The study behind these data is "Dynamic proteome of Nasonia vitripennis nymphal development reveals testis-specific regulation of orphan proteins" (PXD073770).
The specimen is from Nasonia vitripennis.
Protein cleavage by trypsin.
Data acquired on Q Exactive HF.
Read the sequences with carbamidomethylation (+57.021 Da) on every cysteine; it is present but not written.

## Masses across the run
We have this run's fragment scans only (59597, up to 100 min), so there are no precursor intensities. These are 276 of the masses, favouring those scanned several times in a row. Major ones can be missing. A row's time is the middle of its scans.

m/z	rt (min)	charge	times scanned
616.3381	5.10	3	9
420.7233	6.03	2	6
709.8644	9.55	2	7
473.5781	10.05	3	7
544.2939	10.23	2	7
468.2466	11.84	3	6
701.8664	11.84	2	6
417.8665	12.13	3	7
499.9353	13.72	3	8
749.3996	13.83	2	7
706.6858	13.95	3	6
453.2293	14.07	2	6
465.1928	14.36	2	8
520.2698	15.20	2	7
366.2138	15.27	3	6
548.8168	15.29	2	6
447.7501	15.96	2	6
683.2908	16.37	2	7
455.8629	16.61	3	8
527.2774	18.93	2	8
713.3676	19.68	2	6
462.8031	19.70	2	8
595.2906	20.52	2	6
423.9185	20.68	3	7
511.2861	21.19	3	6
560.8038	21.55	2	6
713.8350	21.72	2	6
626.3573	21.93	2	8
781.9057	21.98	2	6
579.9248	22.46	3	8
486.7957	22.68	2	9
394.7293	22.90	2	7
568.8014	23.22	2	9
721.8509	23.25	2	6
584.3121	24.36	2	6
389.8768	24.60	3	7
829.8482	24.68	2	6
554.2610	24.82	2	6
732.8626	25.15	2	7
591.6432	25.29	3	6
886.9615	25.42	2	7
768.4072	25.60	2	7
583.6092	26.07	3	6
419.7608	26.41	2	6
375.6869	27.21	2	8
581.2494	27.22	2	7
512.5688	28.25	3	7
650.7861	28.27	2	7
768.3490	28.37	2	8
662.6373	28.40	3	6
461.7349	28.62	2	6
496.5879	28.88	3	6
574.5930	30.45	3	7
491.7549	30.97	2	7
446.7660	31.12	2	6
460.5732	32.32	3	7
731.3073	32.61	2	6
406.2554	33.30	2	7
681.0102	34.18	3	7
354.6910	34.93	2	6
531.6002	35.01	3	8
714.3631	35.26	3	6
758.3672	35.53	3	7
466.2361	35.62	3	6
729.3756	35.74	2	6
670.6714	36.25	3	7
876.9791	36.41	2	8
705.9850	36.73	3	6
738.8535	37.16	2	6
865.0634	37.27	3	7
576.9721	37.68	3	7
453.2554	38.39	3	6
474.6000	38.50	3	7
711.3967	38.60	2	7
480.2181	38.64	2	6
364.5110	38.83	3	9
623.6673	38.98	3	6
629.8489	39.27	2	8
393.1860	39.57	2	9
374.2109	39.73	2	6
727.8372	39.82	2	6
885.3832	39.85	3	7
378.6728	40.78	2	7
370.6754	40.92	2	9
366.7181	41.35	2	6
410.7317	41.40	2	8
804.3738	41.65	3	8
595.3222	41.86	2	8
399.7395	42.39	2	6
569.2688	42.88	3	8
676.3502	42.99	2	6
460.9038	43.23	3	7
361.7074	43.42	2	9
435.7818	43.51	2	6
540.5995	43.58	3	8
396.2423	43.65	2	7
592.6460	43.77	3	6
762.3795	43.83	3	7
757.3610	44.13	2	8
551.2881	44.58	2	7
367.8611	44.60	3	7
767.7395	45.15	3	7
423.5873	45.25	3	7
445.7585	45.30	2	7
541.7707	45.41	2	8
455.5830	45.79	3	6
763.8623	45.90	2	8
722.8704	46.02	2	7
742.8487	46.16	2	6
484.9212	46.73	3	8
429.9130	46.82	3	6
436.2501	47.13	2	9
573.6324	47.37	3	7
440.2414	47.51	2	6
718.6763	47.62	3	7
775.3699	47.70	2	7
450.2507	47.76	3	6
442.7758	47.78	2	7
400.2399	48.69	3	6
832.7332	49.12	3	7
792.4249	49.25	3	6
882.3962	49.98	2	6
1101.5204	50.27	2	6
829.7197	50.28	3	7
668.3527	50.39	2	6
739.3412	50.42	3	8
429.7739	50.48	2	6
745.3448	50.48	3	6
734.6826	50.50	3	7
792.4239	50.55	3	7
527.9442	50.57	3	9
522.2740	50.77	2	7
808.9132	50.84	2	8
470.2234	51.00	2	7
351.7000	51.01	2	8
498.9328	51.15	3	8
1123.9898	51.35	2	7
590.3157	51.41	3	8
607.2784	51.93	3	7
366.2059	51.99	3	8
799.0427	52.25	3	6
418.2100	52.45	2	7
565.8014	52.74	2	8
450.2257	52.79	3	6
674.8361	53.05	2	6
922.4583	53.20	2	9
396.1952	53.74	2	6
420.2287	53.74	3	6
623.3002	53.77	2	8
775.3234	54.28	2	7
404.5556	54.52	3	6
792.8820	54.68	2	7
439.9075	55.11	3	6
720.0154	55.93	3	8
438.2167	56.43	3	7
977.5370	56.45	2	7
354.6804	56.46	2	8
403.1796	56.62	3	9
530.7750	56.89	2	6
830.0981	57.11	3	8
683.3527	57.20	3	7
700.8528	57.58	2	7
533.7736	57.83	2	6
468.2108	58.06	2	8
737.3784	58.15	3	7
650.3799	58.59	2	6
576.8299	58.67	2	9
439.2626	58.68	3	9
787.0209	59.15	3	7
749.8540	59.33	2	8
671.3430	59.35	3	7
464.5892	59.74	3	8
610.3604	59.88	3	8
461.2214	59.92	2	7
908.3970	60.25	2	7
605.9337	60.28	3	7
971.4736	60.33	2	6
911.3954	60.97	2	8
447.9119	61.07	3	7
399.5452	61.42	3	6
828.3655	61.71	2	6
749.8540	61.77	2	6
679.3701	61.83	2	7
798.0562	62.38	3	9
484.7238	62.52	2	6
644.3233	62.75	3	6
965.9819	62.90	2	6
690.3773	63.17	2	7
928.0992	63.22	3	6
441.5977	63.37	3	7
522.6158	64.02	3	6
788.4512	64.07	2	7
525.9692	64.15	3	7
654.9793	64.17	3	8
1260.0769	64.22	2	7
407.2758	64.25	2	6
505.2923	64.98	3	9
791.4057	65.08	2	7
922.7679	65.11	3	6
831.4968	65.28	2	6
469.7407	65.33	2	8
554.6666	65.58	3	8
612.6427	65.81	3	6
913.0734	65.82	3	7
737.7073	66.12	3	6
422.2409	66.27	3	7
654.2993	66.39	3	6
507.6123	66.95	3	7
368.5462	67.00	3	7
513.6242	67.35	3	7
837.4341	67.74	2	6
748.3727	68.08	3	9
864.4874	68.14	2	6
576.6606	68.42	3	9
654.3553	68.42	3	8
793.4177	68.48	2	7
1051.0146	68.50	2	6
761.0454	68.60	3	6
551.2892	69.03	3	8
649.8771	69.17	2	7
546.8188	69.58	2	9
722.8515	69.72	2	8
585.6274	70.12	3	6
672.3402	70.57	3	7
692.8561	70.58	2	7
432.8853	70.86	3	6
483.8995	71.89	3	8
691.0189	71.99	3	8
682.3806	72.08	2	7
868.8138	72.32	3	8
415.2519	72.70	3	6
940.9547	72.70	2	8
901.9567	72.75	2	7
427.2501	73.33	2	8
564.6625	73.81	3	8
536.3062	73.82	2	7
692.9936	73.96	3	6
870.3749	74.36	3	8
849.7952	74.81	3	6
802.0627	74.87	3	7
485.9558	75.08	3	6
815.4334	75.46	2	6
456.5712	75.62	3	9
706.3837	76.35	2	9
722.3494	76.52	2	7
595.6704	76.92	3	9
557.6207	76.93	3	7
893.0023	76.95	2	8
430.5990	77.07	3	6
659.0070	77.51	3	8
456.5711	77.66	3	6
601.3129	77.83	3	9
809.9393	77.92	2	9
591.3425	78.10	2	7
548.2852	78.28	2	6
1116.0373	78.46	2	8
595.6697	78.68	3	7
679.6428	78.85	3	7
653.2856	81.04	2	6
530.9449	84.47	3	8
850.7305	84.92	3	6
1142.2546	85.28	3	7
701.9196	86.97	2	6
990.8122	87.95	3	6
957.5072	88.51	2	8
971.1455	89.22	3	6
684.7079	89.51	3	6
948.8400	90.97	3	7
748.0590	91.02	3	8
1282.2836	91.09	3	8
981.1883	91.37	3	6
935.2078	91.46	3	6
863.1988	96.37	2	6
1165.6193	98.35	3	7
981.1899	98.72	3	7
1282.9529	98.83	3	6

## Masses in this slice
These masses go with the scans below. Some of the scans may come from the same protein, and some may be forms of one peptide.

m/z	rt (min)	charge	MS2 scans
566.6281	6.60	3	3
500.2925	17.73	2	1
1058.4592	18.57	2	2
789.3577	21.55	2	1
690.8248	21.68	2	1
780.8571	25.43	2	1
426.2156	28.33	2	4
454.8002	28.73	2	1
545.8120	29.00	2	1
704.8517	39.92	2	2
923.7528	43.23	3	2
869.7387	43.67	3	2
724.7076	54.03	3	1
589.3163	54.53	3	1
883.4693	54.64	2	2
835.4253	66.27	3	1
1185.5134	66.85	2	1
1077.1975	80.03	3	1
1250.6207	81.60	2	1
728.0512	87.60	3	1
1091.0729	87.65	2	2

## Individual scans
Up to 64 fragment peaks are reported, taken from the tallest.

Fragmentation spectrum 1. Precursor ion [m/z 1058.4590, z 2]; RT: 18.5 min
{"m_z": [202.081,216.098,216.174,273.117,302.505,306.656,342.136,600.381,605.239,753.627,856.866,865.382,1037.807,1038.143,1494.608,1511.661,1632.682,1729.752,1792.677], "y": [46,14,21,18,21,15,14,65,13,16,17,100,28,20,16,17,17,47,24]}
Identified fragments: {"1632.682": "y14", "1729.752": "y15 +P", "865.382": "y15++", "202.081": "b2 +SN", "273.117": "b3 +A", "1511.661": "b14", "856.866": "y15-NH3++", "1494.608": "b14-NH3", "216.098": "int(SQ)"}
Ranking:
* SNANPPESDNKEEVSQQNE (confidence 90%)

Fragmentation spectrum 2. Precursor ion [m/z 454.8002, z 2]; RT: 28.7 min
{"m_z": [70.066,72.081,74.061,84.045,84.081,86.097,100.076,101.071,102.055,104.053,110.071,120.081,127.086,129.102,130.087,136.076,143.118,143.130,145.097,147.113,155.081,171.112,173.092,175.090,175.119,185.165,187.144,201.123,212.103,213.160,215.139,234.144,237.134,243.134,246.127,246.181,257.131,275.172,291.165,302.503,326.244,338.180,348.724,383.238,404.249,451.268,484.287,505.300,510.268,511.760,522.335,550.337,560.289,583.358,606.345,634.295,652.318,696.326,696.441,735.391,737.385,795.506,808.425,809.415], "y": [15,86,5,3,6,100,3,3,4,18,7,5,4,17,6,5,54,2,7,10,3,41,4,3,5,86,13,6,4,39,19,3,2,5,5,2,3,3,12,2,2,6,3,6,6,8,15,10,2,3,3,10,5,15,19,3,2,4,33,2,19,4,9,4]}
Identified fragments: {"147.113": "y1 +K", "246.181": "y2 +V", "383.238": "y3 +H", "484.287": "y4 +T", "583.358": "y5 +V", "696.441": "y6 +L", "348.724": "y6++", "795.506": "y7 +V", "213.160": "b2 +IV", "326.244": "b3 +L", "129.102": "y1-H2O", "130.087": "y1-NH3", "185.165": "a2", "201.123": "int(VT)", "237.134": "int(HV)", "338.180": "int(VTH)", "451.268": "int(LVTH)", "72.081": "immonium V", "74.061": "immonium T", "84.081": "immonium K-NH3", "86.097": "immonium L/I", "110.071": "immonium H"}
Ranking:
* IVLVTHVK (confidence 99%)
Likely co-fragmented peptide: VAMTTLGSK (2+), giving b2 171.112, y2 234.144, y3 291.165, y4 404.249, y5 505.300, y6 606.345, y7 737.385, y8 808.425

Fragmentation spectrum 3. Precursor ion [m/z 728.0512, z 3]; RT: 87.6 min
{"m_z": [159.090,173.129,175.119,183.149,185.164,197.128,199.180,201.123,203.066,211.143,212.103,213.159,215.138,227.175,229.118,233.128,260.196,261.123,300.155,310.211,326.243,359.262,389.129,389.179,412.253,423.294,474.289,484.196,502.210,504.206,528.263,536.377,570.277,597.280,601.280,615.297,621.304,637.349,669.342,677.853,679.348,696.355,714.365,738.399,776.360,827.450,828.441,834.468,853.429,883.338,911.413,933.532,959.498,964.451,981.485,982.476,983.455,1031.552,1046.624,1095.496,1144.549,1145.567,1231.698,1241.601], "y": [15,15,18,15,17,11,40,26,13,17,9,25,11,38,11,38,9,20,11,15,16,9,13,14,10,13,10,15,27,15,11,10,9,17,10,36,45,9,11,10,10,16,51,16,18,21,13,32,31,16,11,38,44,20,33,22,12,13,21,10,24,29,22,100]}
Identified fragments: {"260.196": "y2 +IK", "359.262": "y3 +V", "474.289": "y4 +D", "637.349": "y5 +Y", "738.399": "y6 +T", "853.429": "y7 +D", "981.485": "y8 +Q", "1144.549": "y9 +Y", "1241.601": "y10 +P", "621.304": "y10++", "203.066": "b2 +SD", "389.129": "b4 +AD", "502.210": "b5 +L", "615.297": "b6 +L", "714.365": "b7 +V", "827.450": "b8 +L", "964.451": "y8-NH3", "597.280": "b6-H2O", "696.355": "b7-H2O", "183.149": "int(IP-CO)", "185.164": "int(LV-CO)", "199.180": "int(LL-CO)", "201.123": "int(DL-CO)", "211.143": "int(IP)", "213.159": "int(LV)", "227.175": "int(LL)", "229.118": "int(DL)", "233.128": "int(PY-CO)", "261.123": "int(PY)", "300.155": "int(ADL)", "326.243": "int(LLV)", "389.179": "int(PYQ)", "423.294": "int(VLIP)", "504.206": "int(PYQD)"}
Ranking:
* SDADLLVLIPYQDTYDVIK with an M+1 precursor (confidence 99%)

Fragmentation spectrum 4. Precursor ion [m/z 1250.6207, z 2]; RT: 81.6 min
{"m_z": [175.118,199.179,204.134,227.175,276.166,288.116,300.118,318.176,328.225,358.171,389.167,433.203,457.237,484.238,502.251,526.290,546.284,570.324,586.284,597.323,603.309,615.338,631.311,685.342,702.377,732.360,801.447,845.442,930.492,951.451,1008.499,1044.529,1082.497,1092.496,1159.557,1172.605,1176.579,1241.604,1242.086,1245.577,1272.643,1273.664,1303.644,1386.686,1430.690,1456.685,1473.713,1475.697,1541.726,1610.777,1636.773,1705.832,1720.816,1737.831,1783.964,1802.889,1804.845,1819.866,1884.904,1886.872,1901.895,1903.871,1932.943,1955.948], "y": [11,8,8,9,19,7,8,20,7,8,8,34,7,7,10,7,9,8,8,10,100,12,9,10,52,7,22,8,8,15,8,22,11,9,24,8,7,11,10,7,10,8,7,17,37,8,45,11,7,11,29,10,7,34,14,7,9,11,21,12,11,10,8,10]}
Identified fragments: {"204.134": "y2 +GK", "318.176": "y3 +N", "433.203": "y4 +D", "546.284": "y5 +L", "603.309": "y6 +G", "702.377": "y7 +V", "801.447": "y8 +V", "930.492": "y9 +E", "1044.529": "y10 +N", "1159.557": "y11 +D", "1272.643": "y12 +L", "1386.686": "y13 +N", "1473.713": "y14 +S", "1636.773": "y15 +Y", "1737.831": "y16 +T", "1884.904": "y17 +F", "1955.948": "y18 +A", "227.175": "b2 +LL", "328.225": "b3 +T", "615.338": "b6 +SEA", "586.284": "y6-NH3", "685.342": "y7-NH3", "1456.685": "y14-NH3", "1720.816": "y16-NH3", "526.290": "b5-H2O", "597.323": "b6-H2O", "845.442": "b8-H2O", "1008.499": "b9-H2O", "199.179": "a2", "1241.604": "precursor-NH3++", "288.116": "int(SEA)", "389.167": "int(TSEA)"}
Ranking:
* LLTSEAFTYSNLDNEVVGLDNGK with an M+1 precursor (confidence 99%)

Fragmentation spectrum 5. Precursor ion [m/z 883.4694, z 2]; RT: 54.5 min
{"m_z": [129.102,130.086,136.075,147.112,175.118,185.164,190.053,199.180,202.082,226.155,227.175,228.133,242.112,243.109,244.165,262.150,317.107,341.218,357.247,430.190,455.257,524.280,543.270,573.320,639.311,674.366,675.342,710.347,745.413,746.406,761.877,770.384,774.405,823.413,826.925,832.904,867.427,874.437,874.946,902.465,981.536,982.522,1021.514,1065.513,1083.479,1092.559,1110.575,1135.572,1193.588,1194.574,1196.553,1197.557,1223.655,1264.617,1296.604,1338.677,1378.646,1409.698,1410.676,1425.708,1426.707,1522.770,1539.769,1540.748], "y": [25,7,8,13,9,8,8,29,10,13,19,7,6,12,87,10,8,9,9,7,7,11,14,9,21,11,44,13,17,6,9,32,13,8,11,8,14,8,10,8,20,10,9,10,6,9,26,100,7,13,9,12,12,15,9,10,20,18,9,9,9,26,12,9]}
Identified fragments: {"147.112": "y1 +K", "244.165": "y2 +P", "357.247": "y3 +L", "573.320": "y5 +SE", "674.366": "y6 +T", "745.413": "y7 +A", "981.536": "y9 +VH", "1110.575": "y10 +E", "1223.655": "y11 +L", "1338.677": "y12 +D", "1425.708": "y13 +S", "1539.769": "y14 +N", "770.384": "y14++", "826.925": "y15++ +L", "227.175": "b2 +LL", "341.218": "b3 +N", "543.270": "b5 +SD", "1021.514": "b9", "1092.559": "b10 +A", "1409.698": "b13 +TSE", "1522.770": "b14 +L", "761.877": "b14++", "129.102": "y1-H2O", "130.086": "y1-NH3", "226.155": "y2-H2O", "199.180": "a2", "874.946": "precursor-NH3++", "202.082": "int(NS)", "228.133": "int(LN)", "317.107": "int(NSD)", "430.190": "int(LNSD)", "1426.707": "y13 isotope"}
Ranking:
* LLNSDLEVHATSELPK (confidence 99%)
Likely co-fragmented peptide: TSAQNEPTNLADYVSR (2+), giving y1 175.118, y2 262.150, y4 524.280, y5 639.311, y6 710.347, y10 1135.572, y11 1264.617, y12 1378.646

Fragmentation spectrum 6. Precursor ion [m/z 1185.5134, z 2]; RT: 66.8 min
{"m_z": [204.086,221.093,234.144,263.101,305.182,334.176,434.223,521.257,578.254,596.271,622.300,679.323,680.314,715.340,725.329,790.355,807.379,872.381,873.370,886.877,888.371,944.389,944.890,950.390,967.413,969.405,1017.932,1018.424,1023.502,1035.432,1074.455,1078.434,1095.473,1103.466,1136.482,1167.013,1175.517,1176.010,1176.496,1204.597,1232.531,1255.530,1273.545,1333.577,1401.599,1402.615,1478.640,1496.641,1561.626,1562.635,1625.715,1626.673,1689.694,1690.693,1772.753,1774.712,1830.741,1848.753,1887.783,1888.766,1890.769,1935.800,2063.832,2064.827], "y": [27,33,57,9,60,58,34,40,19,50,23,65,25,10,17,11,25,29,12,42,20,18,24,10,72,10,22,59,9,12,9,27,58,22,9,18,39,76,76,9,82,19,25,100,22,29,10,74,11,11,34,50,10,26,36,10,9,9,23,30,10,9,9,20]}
Identified fragments: -
Ranking: unassigned
Part of the spectrum fits: YGLFDFEYTHQCQGTSEASK (2+), giving b2 221.093, y2 234.144, y3 305.182, b3 334.176, y4 434.223, y5 521.257, b5 596.271, y6 622.300, y7 679.323, y8 807.379, b7 872.381, y9 967.413, y10 1095.473, y11 1232.531, b10 1273.545, y12 1333.577, y13 1496.641, b13 1689.694, y15 1772.753, y16 1887.783, b17 2063.832

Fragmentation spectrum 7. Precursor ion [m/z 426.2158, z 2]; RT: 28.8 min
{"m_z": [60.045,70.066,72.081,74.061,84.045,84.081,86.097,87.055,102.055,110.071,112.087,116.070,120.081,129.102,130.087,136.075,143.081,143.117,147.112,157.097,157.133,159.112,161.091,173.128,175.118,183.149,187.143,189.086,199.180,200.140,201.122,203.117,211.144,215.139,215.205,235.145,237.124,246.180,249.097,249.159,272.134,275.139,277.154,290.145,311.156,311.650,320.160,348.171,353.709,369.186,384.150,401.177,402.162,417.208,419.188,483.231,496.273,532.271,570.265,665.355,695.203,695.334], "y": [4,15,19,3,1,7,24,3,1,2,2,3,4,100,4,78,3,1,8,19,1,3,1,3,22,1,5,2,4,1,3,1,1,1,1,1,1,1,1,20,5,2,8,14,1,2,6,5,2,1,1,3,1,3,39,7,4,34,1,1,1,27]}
Identified fragments: {"175.118": "y1 +R", "290.145": "y2 +D", "419.188": "y3 +E", "532.271": "y4 +L", "695.334": "y5 +Y", "348.171": "y5++", "157.097": "b2 +GV", "320.160": "b3 +Y", "272.134": "y2-H2O", "401.177": "y3-H2O", "402.162": "y3-NH3", "129.102": "a2", "417.208": "precursor-H2O++", "249.159": "int(YL-CO)", "277.154": "int(YL)", "72.081": "immonium V", "84.045": "immonium E-H2O", "86.097": "immonium L/I", "102.055": "immonium E", "112.087": "immonium R-NH3", "136.075": "immonium Y"}
Ranking:
* GVYLEDR (confidence 99%)

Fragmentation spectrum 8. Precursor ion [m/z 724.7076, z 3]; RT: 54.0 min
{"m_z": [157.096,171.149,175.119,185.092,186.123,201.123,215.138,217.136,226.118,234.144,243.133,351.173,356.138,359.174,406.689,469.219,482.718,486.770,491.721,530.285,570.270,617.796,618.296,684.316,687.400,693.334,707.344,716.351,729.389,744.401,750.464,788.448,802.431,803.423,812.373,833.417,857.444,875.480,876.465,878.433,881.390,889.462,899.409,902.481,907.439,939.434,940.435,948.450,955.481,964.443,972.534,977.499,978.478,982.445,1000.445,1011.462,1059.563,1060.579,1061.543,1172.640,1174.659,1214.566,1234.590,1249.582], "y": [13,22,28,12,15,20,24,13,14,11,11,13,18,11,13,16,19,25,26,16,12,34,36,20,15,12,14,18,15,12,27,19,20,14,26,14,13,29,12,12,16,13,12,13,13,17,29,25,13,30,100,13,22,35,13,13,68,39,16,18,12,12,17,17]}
Identified fragments: {"687.400": "y6", "788.448": "y7 +T", "875.480": "y8 +S", "972.534": "y9 +P", "486.770": "y9++", "1059.563": "y10 +S", "530.285": "y10++", "1172.640": "y11 +I", "356.138": "b3 +SMH", "469.219": "b4 +I", "570.270": "b5 +T", "684.316": "b7 +GG", "812.373": "b8 +Q", "406.689": "b8++", "899.409": "b9 +S", "1000.445": "b10 +T", "881.390": "b9-H2O", "982.445": "b10-H2O", "491.721": "b10-H2O++", "948.450": "b19-NH3++", "157.096": "int(SP-CO)", "185.092": "int(SP)", "201.123": "int(IS)", "215.138": "int(IT)", "243.133": "int(EL)"}
Ranking:
* SMHITGGQSTISPSTAELNLK (confidence 90%)

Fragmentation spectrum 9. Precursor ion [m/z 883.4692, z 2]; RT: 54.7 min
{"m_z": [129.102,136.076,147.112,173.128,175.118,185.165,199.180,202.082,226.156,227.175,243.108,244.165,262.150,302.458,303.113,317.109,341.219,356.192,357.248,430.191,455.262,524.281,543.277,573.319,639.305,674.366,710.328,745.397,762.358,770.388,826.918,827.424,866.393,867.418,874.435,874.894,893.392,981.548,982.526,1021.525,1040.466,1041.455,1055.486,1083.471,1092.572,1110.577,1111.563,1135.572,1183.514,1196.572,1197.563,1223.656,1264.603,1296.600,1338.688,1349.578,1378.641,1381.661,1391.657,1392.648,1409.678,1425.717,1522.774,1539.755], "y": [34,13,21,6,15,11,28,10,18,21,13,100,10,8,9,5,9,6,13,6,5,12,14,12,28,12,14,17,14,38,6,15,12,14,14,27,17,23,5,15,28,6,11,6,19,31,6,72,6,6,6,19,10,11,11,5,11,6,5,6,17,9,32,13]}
Same precursor as scan 5 and at about the same time. Recurring here: scan 5's y9, y10, y11, y12, y13, y14, y14++ and y15++.
Identified fragments: {"147.112": "y1 +K", "244.165": "y2 +P", "357.248": "y3 +L", "573.319": "y5 +SE", "674.366": "y6 +T", "745.397": "y7 +A", "981.548": "y9 +VH", "1110.577": "y10 +E", "1223.656": "y11 +L", "1338.688": "y12 +D", "1425.717": "y13 +S", "1539.755": "y14 +N", "770.388": "y14++", "826.918": "y15++ +L", "227.175": "b2 +LL", "341.219": "b3 +N", "543.277": "b5 +SD", "1021.525": "b9", "1092.572": "b10 +A", "1409.678": "b13 +TSE", "1522.774": "b14 +L", "129.102": "y1-H2O", "226.156": "y2-H2O", "1391.657": "b13-H2O", "1392.648": "b13-NH3", "199.180": "a2", "202.082": "int(NS)", "317.109": "int(NSD)", "430.191": "int(LNSD)"}
Ranking:
* LLNSDLEVHATSELPK (confidence 99%)

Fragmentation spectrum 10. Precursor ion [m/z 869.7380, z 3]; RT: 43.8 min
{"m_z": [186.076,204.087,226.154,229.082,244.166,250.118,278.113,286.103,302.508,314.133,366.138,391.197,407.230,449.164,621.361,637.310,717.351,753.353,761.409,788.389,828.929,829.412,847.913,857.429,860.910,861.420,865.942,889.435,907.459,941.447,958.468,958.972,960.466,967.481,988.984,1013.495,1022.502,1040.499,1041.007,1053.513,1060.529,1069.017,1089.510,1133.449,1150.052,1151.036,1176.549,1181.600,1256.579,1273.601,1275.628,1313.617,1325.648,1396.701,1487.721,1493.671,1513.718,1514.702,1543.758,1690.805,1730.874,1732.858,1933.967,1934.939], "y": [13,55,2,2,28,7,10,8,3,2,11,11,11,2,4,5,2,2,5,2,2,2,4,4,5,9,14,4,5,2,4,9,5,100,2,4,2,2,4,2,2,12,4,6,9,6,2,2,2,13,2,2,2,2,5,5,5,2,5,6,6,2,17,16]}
Identified fragments: {"244.166": "y2 +PK", "407.230": "y3 +Y", "621.361": "y5 +TI", "278.113": "b2 +NY", "391.197": "b3 +I", "753.353": "b6 +FSQ", "1487.721": "b12", "226.154": "y2-H2O", "250.118": "a2", "186.076": "oxonium HexNAc-H2O", "204.087": "oxonium HexNAc", "366.138": "oxonium HexHexNAc", "865.942": "Y0++", "967.481": "Y1++", "1069.017": "Y2++", "1150.052": "Y3++", "1730.874": "Y0", "1933.967": "Y1"}
Ranking:
* NYIFSQKN(+876.32)DTIYPK (confidence 90%)

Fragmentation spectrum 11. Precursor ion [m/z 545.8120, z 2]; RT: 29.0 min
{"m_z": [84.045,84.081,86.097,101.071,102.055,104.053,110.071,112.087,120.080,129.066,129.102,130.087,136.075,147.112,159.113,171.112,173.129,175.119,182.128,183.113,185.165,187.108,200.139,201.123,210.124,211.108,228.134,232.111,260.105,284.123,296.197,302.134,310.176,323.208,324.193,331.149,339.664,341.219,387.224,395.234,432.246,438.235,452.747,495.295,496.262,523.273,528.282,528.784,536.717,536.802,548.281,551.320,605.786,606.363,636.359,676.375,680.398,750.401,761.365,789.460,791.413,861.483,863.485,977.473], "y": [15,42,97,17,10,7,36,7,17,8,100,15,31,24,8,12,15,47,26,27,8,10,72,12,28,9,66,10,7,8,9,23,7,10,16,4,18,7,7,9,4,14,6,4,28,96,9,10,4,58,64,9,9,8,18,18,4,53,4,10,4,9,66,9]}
Identified fragments: {"175.119": "y1 +R", "523.273": "y4 +PNH", "636.359": "y5 +L", "750.401": "y6 +N", "863.485": "y7 +I", "432.246": "y7++", "228.134": "b2 +QV", "341.219": "b3 +I", "210.124": "b2-H2O", "211.108": "b2-NH3", "323.208": "b3-H2O", "324.193": "b3-NH3", "438.235": "b4-NH3", "551.320": "b5-NH3", "101.071": "a1", "200.139": "a2", "536.802": "precursor-H2O++", "84.045": "immonium Q-NH3", "86.097": "immonium L/I", "110.071": "immonium H", "112.087": "immonium R-NH3"}
Ranking:
* QVINLPNHR (confidence 99%)

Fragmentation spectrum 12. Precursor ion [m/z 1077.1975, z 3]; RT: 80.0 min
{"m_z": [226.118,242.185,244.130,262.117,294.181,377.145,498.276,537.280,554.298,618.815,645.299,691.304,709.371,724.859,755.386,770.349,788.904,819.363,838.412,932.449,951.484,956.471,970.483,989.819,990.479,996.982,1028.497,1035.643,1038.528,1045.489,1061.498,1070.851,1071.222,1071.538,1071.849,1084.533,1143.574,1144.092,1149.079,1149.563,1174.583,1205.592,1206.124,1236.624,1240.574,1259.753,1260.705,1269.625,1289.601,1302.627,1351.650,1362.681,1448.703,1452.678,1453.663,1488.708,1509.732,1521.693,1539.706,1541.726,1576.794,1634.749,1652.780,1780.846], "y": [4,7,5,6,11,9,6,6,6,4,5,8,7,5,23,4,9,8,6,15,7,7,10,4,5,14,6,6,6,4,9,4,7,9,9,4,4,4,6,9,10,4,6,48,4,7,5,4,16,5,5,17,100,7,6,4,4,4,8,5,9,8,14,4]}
Identified fragments: {"294.181": "y2 +FK", "537.280": "y4 +GW", "709.371": "y6 +TA", "838.412": "y7 +E", "951.484": "y8 +I", "1038.528": "y9 +S", "1236.624": "y11 +PT", "618.815": "y11++", "1351.650": "y12 +D", "1448.703": "y13 +P", "724.859": "y13++", "1576.794": "y14 +K", "788.904": "y14++", "970.483": "y17++ +YSL", "1084.533": "y19++ +LD", "1149.079": "y20++ +E", "1205.592": "y21++ +I", "1269.625": "y22++ +Q", "1362.681": "y24++ +GE", "989.819": "y26+++ +DK", "262.117": "b2 +FN", "377.145": "b3 +D", "691.304": "b6 +KGE", "819.363": "b7 +Q", "932.449": "b8 +I", "1061.498": "b9 +E", "1174.583": "b10 +L", "1289.601": "b11 +D", "645.299": "b11++", "1452.678": "b12 +Y", "1539.706": "b13 +S", "770.349": "b13++", "1652.780": "b14 +L", "1780.846": "b15 +K", "996.982": "b17++ +PD", "1045.489": "b18++ +P", "1541.726": "b27++", "1521.693": "b13-H2O", "1634.749": "b14-H2O", "1302.627": "b23-NH3++", "1070.851": "precursor-H2O+++", "242.185": "int(LK)", "244.130": "int(DK)"}
Ranking:
* FNDKGEQIELDYSLKPDPTSIETAGWFK with an M+1 precursor (confidence 99%)

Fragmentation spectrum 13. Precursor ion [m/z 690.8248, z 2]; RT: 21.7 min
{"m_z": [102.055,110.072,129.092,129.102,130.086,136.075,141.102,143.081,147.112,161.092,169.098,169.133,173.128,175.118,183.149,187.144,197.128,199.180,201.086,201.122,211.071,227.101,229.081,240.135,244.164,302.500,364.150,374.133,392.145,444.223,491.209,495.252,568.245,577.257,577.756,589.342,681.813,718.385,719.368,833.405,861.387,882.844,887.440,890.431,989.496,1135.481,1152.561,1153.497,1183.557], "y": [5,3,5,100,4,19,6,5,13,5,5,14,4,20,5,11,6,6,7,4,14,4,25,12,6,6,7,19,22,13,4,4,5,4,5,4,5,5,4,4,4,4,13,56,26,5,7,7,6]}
Identified fragments: -
Ranking: unknown

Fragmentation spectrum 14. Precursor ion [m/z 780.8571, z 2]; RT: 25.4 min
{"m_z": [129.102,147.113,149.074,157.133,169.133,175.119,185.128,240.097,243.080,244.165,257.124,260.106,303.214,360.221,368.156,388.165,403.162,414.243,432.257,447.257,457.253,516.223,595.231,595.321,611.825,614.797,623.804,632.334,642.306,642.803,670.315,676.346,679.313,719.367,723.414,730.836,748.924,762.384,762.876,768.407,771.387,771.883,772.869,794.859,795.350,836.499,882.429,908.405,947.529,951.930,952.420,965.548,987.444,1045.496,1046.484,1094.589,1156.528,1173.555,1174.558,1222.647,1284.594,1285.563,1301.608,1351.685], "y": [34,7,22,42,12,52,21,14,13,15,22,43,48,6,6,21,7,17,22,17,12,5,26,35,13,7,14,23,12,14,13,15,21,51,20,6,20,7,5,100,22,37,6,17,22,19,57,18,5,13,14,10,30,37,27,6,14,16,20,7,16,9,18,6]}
Identified fragments: {"147.113": "y1 +K", "360.221": "y3 +NV", "447.257": "y4 +S", "632.334": "y6 +GQ", "719.367": "y7 +S", "882.429": "y8 +Y", "1045.496": "y9 +Y", "1173.555": "y10 +Q", "1301.608": "y11 +Q", "260.106": "b2 +MQ", "388.165": "b3 +Q", "516.223": "b4 +Q", "129.102": "y1-H2O", "1156.528": "y10-NH3", "1284.594": "y11-NH3", "642.306": "y11-H2O++", "243.080": "b2-NH3", "642.803": "y11-H2O++ isotope", "1174.558": "y10 isotope"}
Ranking:
* MQQQYYSGQSNVK (confidence 99%)

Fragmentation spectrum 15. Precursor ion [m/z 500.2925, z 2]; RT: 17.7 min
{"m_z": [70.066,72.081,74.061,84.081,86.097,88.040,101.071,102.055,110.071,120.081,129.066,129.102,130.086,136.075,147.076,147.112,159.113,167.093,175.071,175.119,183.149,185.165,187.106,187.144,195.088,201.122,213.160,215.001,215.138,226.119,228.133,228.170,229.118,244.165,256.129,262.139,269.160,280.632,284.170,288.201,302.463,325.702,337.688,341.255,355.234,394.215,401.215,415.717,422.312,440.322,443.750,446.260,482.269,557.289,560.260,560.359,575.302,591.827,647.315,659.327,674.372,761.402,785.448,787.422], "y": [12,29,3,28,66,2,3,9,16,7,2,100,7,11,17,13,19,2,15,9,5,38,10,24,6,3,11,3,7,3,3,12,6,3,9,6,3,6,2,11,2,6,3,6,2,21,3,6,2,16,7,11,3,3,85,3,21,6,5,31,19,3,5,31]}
Identified fragments: {"175.119": "y1 +R", "560.260": "y4 +PCQ", "280.632": "y4++", "659.327": "y5 +V", "787.422": "y6 +K", "394.215": "y6++", "443.750": "y7++ +V", "213.160": "b2 +IV", "341.255": "b3 +K", "440.322": "b4 +V", "422.312": "b4-H2O", "185.165": "a2", "228.170": "int(VK)", "70.066": "immonium P", "72.081": "immonium V", "84.081": "immonium K-NH3", "86.097": "immonium L/I", "101.071": "immonium Q"}
Ranking:
* IVKVPCQR (confidence 95%)

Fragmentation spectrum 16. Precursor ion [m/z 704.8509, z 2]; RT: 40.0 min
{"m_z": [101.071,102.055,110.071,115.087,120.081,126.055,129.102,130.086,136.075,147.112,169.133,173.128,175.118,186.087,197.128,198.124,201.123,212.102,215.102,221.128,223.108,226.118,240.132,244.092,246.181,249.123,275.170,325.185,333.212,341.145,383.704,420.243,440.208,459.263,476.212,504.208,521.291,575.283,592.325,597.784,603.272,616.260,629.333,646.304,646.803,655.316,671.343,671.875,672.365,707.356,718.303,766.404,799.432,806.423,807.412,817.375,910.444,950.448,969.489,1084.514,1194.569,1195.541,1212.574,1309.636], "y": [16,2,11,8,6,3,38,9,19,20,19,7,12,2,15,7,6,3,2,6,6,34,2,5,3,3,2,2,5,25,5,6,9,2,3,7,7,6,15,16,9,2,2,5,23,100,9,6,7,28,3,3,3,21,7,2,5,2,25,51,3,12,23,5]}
Identified fragments: {"147.112": "y1 +K", "246.181": "y2 +V", "333.212": "y3 +S", "420.243": "y4 +S", "521.291": "y5 +T", "592.325": "y6 +A", "707.356": "y7 +D", "806.423": "y8 +V", "969.489": "y9 +Y", "1084.514": "y10 +D", "1212.574": "y11 +Q", "1309.636": "y12 +P", "655.316": "y12++", "197.128": "b2 +VP", "325.185": "b3 +Q", "440.208": "b4 +D", "603.272": "b5 +Y", "817.375": "b7 +VD", "129.102": "y1-H2O", "130.086": "y1-NH3", "1194.569": "y11-H2O", "1195.541": "y11-NH3", "597.784": "y11-H2O++", "646.304": "y12-H2O++", "646.803": "y12-NH3++", "169.133": "a2", "575.283": "a5", "198.124": "int(PQ-CO)", "215.102": "int(VD)", "226.118": "int(PQ)", "244.092": "int(QD)", "341.145": "int(PQD)", "504.208": "int(PQDY)", "718.303": "int(PQDYVD)", "101.071": "immonium Q", "136.075": "immonium Y"}
Ranking:
* VPQDYVDATSSVK (confidence 99%)

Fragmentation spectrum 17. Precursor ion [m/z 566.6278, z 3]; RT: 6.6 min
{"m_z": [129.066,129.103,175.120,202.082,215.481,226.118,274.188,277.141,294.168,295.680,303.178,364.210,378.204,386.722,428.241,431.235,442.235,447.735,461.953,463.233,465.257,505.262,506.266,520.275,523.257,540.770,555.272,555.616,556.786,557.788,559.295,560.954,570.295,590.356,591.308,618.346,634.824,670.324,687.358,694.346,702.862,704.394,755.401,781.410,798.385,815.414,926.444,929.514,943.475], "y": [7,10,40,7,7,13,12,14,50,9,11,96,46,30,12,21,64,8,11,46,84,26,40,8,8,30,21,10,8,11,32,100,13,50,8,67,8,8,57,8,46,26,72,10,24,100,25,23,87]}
Identified fragments: {"175.120": "y1 +R", "303.178": "y2 +Q", "431.235": "y3 +Q", "559.295": "y4 +Q", "687.358": "y5 +Q", "815.414": "y6 +Q", "943.475": "y7 +Q", "540.770": "y8++ +H", "702.862": "y11++ +PNI", "294.168": "b2 +HR", "505.262": "b4 +PN", "618.346": "b5 +I", "755.401": "b6 +H", "378.204": "b6++", "442.235": "b7++ +Q", "506.266": "b8++ +Q", "570.295": "b9++ +Q", "670.324": "y5-NH3", "798.385": "y6-NH3", "926.444": "y7-NH3", "694.346": "y11-NH3++", "277.141": "b2-NH3", "590.356": "a5", "560.954": "precursor-NH3+++"}
Ranking:
* HRPNIHQQQQQQR (confidence 99%)

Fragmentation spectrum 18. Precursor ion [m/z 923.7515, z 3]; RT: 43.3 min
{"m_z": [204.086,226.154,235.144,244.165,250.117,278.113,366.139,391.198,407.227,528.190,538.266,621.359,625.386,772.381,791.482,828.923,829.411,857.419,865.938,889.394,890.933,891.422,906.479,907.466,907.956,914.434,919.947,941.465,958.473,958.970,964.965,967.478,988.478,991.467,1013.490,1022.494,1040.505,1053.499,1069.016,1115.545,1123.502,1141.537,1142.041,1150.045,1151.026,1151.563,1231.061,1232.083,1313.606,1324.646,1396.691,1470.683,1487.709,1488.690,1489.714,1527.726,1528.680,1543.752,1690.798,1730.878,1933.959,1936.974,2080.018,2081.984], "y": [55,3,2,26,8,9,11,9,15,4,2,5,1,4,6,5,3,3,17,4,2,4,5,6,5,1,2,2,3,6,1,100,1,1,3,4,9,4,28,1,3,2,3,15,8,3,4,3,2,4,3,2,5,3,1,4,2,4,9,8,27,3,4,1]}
Identified fragments: {"244.165": "y2 +PK", "407.227": "y3 +Y", "621.359": "y5 +TI", "278.113": "b2 +NY", "391.198": "b3 +I", "538.266": "b4 +F", "1324.646": "b11", "1487.709": "b12 +Y", "226.154": "y2-H2O", "1470.683": "b12-NH3", "250.117": "a2", "204.086": "oxonium HexNAc", "366.139": "oxonium HexHexNAc", "528.190": "oxonium Hex2HexNAc", "865.938": "Y0++", "967.478": "Y1++", "1040.505": "Y1+Fuc++", "1069.016": "Y2++", "1142.041": "Y2+Fuc++", "1150.045": "Y3++", "1231.061": "Y4++", "1730.878": "Y0", "1933.959": "Y1", "2080.018": "Y1+Fuc"}
Ranking:
* NYIFSQKN(+1038.38)DTIYPK (confidence 90%)

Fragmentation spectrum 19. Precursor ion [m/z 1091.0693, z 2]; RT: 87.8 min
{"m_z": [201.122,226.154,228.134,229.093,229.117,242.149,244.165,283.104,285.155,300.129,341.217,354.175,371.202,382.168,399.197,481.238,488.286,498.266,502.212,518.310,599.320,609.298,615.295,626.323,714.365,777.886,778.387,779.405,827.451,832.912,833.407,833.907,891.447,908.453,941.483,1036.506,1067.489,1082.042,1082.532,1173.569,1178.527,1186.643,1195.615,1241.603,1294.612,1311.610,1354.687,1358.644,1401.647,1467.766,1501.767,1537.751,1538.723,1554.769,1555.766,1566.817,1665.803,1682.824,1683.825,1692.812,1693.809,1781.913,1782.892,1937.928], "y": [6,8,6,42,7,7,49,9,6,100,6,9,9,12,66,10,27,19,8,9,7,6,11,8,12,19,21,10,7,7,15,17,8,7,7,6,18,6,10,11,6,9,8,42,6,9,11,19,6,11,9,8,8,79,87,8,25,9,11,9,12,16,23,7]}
Identified fragments: {"1241.603": "y10", "1354.687": "y11 +I", "1467.766": "y12 +L", "1566.817": "y13 +V", "502.212": "b5", "615.295": "b6 +L", "714.365": "b7 +V", "827.451": "b8 +L"}
Ranking:
* SDADLLVLIPYQDTYDVIK (confidence 90%)

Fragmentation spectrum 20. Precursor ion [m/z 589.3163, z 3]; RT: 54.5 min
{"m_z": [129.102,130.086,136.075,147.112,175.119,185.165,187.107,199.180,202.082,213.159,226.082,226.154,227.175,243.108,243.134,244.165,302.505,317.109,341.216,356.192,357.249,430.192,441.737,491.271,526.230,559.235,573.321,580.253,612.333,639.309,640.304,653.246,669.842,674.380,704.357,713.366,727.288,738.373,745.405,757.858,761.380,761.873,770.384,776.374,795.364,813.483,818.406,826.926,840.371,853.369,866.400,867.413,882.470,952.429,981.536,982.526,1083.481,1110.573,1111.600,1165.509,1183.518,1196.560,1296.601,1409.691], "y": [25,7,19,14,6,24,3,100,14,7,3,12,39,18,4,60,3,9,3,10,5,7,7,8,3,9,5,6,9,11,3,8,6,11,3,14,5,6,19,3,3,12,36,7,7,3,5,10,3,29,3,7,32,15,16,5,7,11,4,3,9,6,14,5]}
Same neutral mass as scan 5, in a different charge state and at about the same time. The peaks in common include that scan's y3, y5, y6, y7, y9, y10, y14++ and y15++.
Identified fragments: {"147.112": "y1 +K", "244.165": "y2 +P", "357.249": "y3 +L", "573.321": "y5 +SE", "674.380": "y6 +T", "745.405": "y7 +A", "882.470": "y8 +H", "441.737": "y8++", "981.536": "y9 +V", "491.271": "y9++", "1110.573": "y10 +E", "612.333": "y11++ +L", "669.842": "y12++ +D", "713.366": "y13++ +S", "770.384": "y14++ +N", "826.926": "y15++ +L", "227.175": "b2 +LL", "341.216": "b3 +N", "1409.691": "b13", "129.102": "y1-H2O", "130.086": "y1-NH3", "226.154": "y2-H2O", "704.357": "y13-H2O++", "761.380": "y14-H2O++", "761.873": "y14-NH3++", "818.406": "y15-NH3++", "199.180": "a2", "202.082": "int(NS)", "243.134": "int(LE)", "317.109": "int(NSD)", "430.192": "int(LNSD)"}
Ranking:
* LLNSDLEVHATSELPK (confidence 99%)

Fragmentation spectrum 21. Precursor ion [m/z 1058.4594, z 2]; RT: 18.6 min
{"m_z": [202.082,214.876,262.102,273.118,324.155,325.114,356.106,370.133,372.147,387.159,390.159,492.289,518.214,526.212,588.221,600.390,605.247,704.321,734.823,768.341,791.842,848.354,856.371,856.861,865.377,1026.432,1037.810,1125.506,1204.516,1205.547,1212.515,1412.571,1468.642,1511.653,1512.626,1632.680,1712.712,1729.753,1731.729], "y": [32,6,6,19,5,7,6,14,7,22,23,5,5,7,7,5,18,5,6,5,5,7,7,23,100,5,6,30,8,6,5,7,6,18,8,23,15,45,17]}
Same precursor as scan 1 and at about the same time. Recurring here: scan 1's b2, b3, b14, y14, y15 and y15++.
Identified fragments: {"262.102": "y2 +NE", "390.159": "y3 +Q", "518.214": "y4 +Q", "605.247": "y5 +S", "704.321": "y6 +V", "768.341": "y13++", "1632.680": "y14 +P", "1729.753": "y15 +P", "865.377": "y15++", "202.082": "b2 +SN", "273.118": "b3 +A", "387.159": "b4 +N", "1026.432": "b10", "1412.571": "b13 +KEE", "1511.653": "b14 +V", "372.147": "y3-H2O", "588.221": "y5-NH3", "1712.712": "y15-NH3", "856.371": "y15-H2O++", "856.861": "y15-NH3++", "370.133": "b4-NH3", "324.155": "int(PPE)", "526.212": "int(PPESD)"}
Ranking:
* SNANPPESDNKEEVSQQNE (confidence 99%)

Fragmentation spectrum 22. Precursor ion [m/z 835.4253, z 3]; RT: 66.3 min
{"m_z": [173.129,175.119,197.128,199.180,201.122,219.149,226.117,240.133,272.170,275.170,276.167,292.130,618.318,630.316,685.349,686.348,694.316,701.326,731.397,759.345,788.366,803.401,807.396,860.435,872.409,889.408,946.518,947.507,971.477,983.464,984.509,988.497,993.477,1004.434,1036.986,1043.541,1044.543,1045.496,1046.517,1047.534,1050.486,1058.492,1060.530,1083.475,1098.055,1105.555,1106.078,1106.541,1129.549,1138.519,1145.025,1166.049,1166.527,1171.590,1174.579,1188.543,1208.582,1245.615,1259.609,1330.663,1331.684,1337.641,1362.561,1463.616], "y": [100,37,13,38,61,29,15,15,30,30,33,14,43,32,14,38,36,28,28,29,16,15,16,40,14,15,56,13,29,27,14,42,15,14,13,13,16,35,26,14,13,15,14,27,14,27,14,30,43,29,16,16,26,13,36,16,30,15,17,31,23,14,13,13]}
Identified fragments: {"275.170": "y2 +QK", "618.318": "y5 +SQQ", "731.397": "y6 +L", "860.435": "y7 +E", "988.497": "y8 +Q", "1174.579": "y9 +W", "1245.615": "y10 +A", "946.518": "b9", "1043.541": "b10 +P", "1259.609": "b12 +TD", "630.316": "b12++", "1330.663": "b13 +A", "971.477": "y8-NH3", "1106.541": "b20-H2O++", "1044.543": "b10 isotope"}
Ranking:
* IAVHPLSNNPTDAWQELSQQQK (confidence 90%)

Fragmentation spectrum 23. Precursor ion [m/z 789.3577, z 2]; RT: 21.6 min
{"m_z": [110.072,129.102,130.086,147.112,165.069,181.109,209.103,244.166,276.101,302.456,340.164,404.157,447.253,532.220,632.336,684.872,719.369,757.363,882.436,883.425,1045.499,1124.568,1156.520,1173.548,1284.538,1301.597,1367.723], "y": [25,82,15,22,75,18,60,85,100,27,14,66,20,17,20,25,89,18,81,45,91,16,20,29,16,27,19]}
Identified fragments: {"147.112": "y1 +K", "447.253": "y4 +SNV", "632.336": "y6 +GQ", "719.369": "y7 +S", "882.436": "y8 +Y", "1045.499": "y9 +Y", "1173.548": "y10 +Q", "1301.597": "y11 +Q", "276.101": "b2 +M(+15.99)Q", "404.157": "b3 +Q", "532.220": "b4 +Q", "129.102": "y1-H2O", "130.086": "y1-NH3", "1156.520": "y10-NH3", "340.164": "b3-CH4SO"}
Ranking:
* M(+15.99)QQQYYSGQSNVK with an M+1 precursor (confidence 99%)

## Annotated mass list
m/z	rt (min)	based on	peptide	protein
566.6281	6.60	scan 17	HRPNIHQQQQQQR	BAT2 N-terminal domain-containing protein (A0A7M7IQ60)
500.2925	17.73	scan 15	IVKVPCQR	Uncharacterized protein (A0A7M7PWV4)
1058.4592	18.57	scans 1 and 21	SNANPPESDNKEEVSQQNE	BAT2 N-terminal domain-containing protein (A0A7M7IQ60)
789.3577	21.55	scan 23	M(+15.99)QQQYYSGQSNVK with an M+1 precursor	BAT2 N-terminal domain-containing protein (A0A7M7IQ60)
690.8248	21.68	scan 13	not assigned	-
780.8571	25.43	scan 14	MQQQYYSGQSNVK	BAT2 N-terminal domain-containing protein (A0A7M7IQ60)
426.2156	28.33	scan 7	GVYLEDR	Uncharacterized protein (A0A7M7PWV4)
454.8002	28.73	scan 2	IVLVTHVK	Uncharacterized protein (A0A7M7PWV4)
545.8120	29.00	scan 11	QVINLPNHR	Uncharacterized protein (A0A7M7PWV4)
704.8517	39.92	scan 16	VPQDYVDATSSVK	Uncharacterized protein (A0A7M7PWV4)
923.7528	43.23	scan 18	NYIFSQKN(+1038.38)DTIYPK	Uncharacterized protein (A0A7M7PWV4)
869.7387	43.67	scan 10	NYIFSQKN(+876.32)DTIYPK	Uncharacterized protein (A0A7M7PWV4)
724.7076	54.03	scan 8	SMHITGGQSTISPSTAELNLK	BAT2 N-terminal domain-containing protein (A0A7M7IQ60)
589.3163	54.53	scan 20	LLNSDLEVHATSELPK	Uncharacterized protein (A0A7M7PWV4)
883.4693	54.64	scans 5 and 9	LLNSDLEVHATSELPK	Uncharacterized protein (A0A7M7PWV4)
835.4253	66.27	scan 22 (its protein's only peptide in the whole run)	IAVHPLSNNPTDAWQELSQQQK	Calcineurin-like phosphoesterase domain-containing protein (A0A7M7Q5A7) (rests on one peptide)
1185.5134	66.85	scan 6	not assigned	-
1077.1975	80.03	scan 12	FNDKGEQIELDYSLKPDPTSIETAGWFK with an M+1 precursor	Uncharacterized protein (A0A7M7PWV4)
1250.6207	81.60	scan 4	LLTSEAFTYSNLDNEVVGLDNGK with an M+1 precursor	Uncharacterized protein (A0A7M7PWV4)
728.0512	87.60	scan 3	SDADLLVLIPYQDTYDVIK with an M+1 precursor	Uncharacterized protein (A0A7M7PWV4)
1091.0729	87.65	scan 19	SDADLLVLIPYQDTYDVIK	Uncharacterized protein (A0A7M7PWV4)

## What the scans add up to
- Scans 1, 8, 14, 17, 21 and 23: 4 peptides of BAT2 N-terminal domain-containing protein (A0A7M7IQ60). These scans cover residues 2195-2215, 2793-2805, 2809-2821 and 2849-2867 of its 2867 residues.
- Scans 2, 3, 4, 5, 7, 9, 10, 11, 12, 15, 16, 18, 19 and 20: 10 peptides of Uncharacterized protein (A0A7M7PWV4). These scans cover residues 22-34, 84-114, 137-177, 182-209, 281-296 and 302-317 of its 403 residues.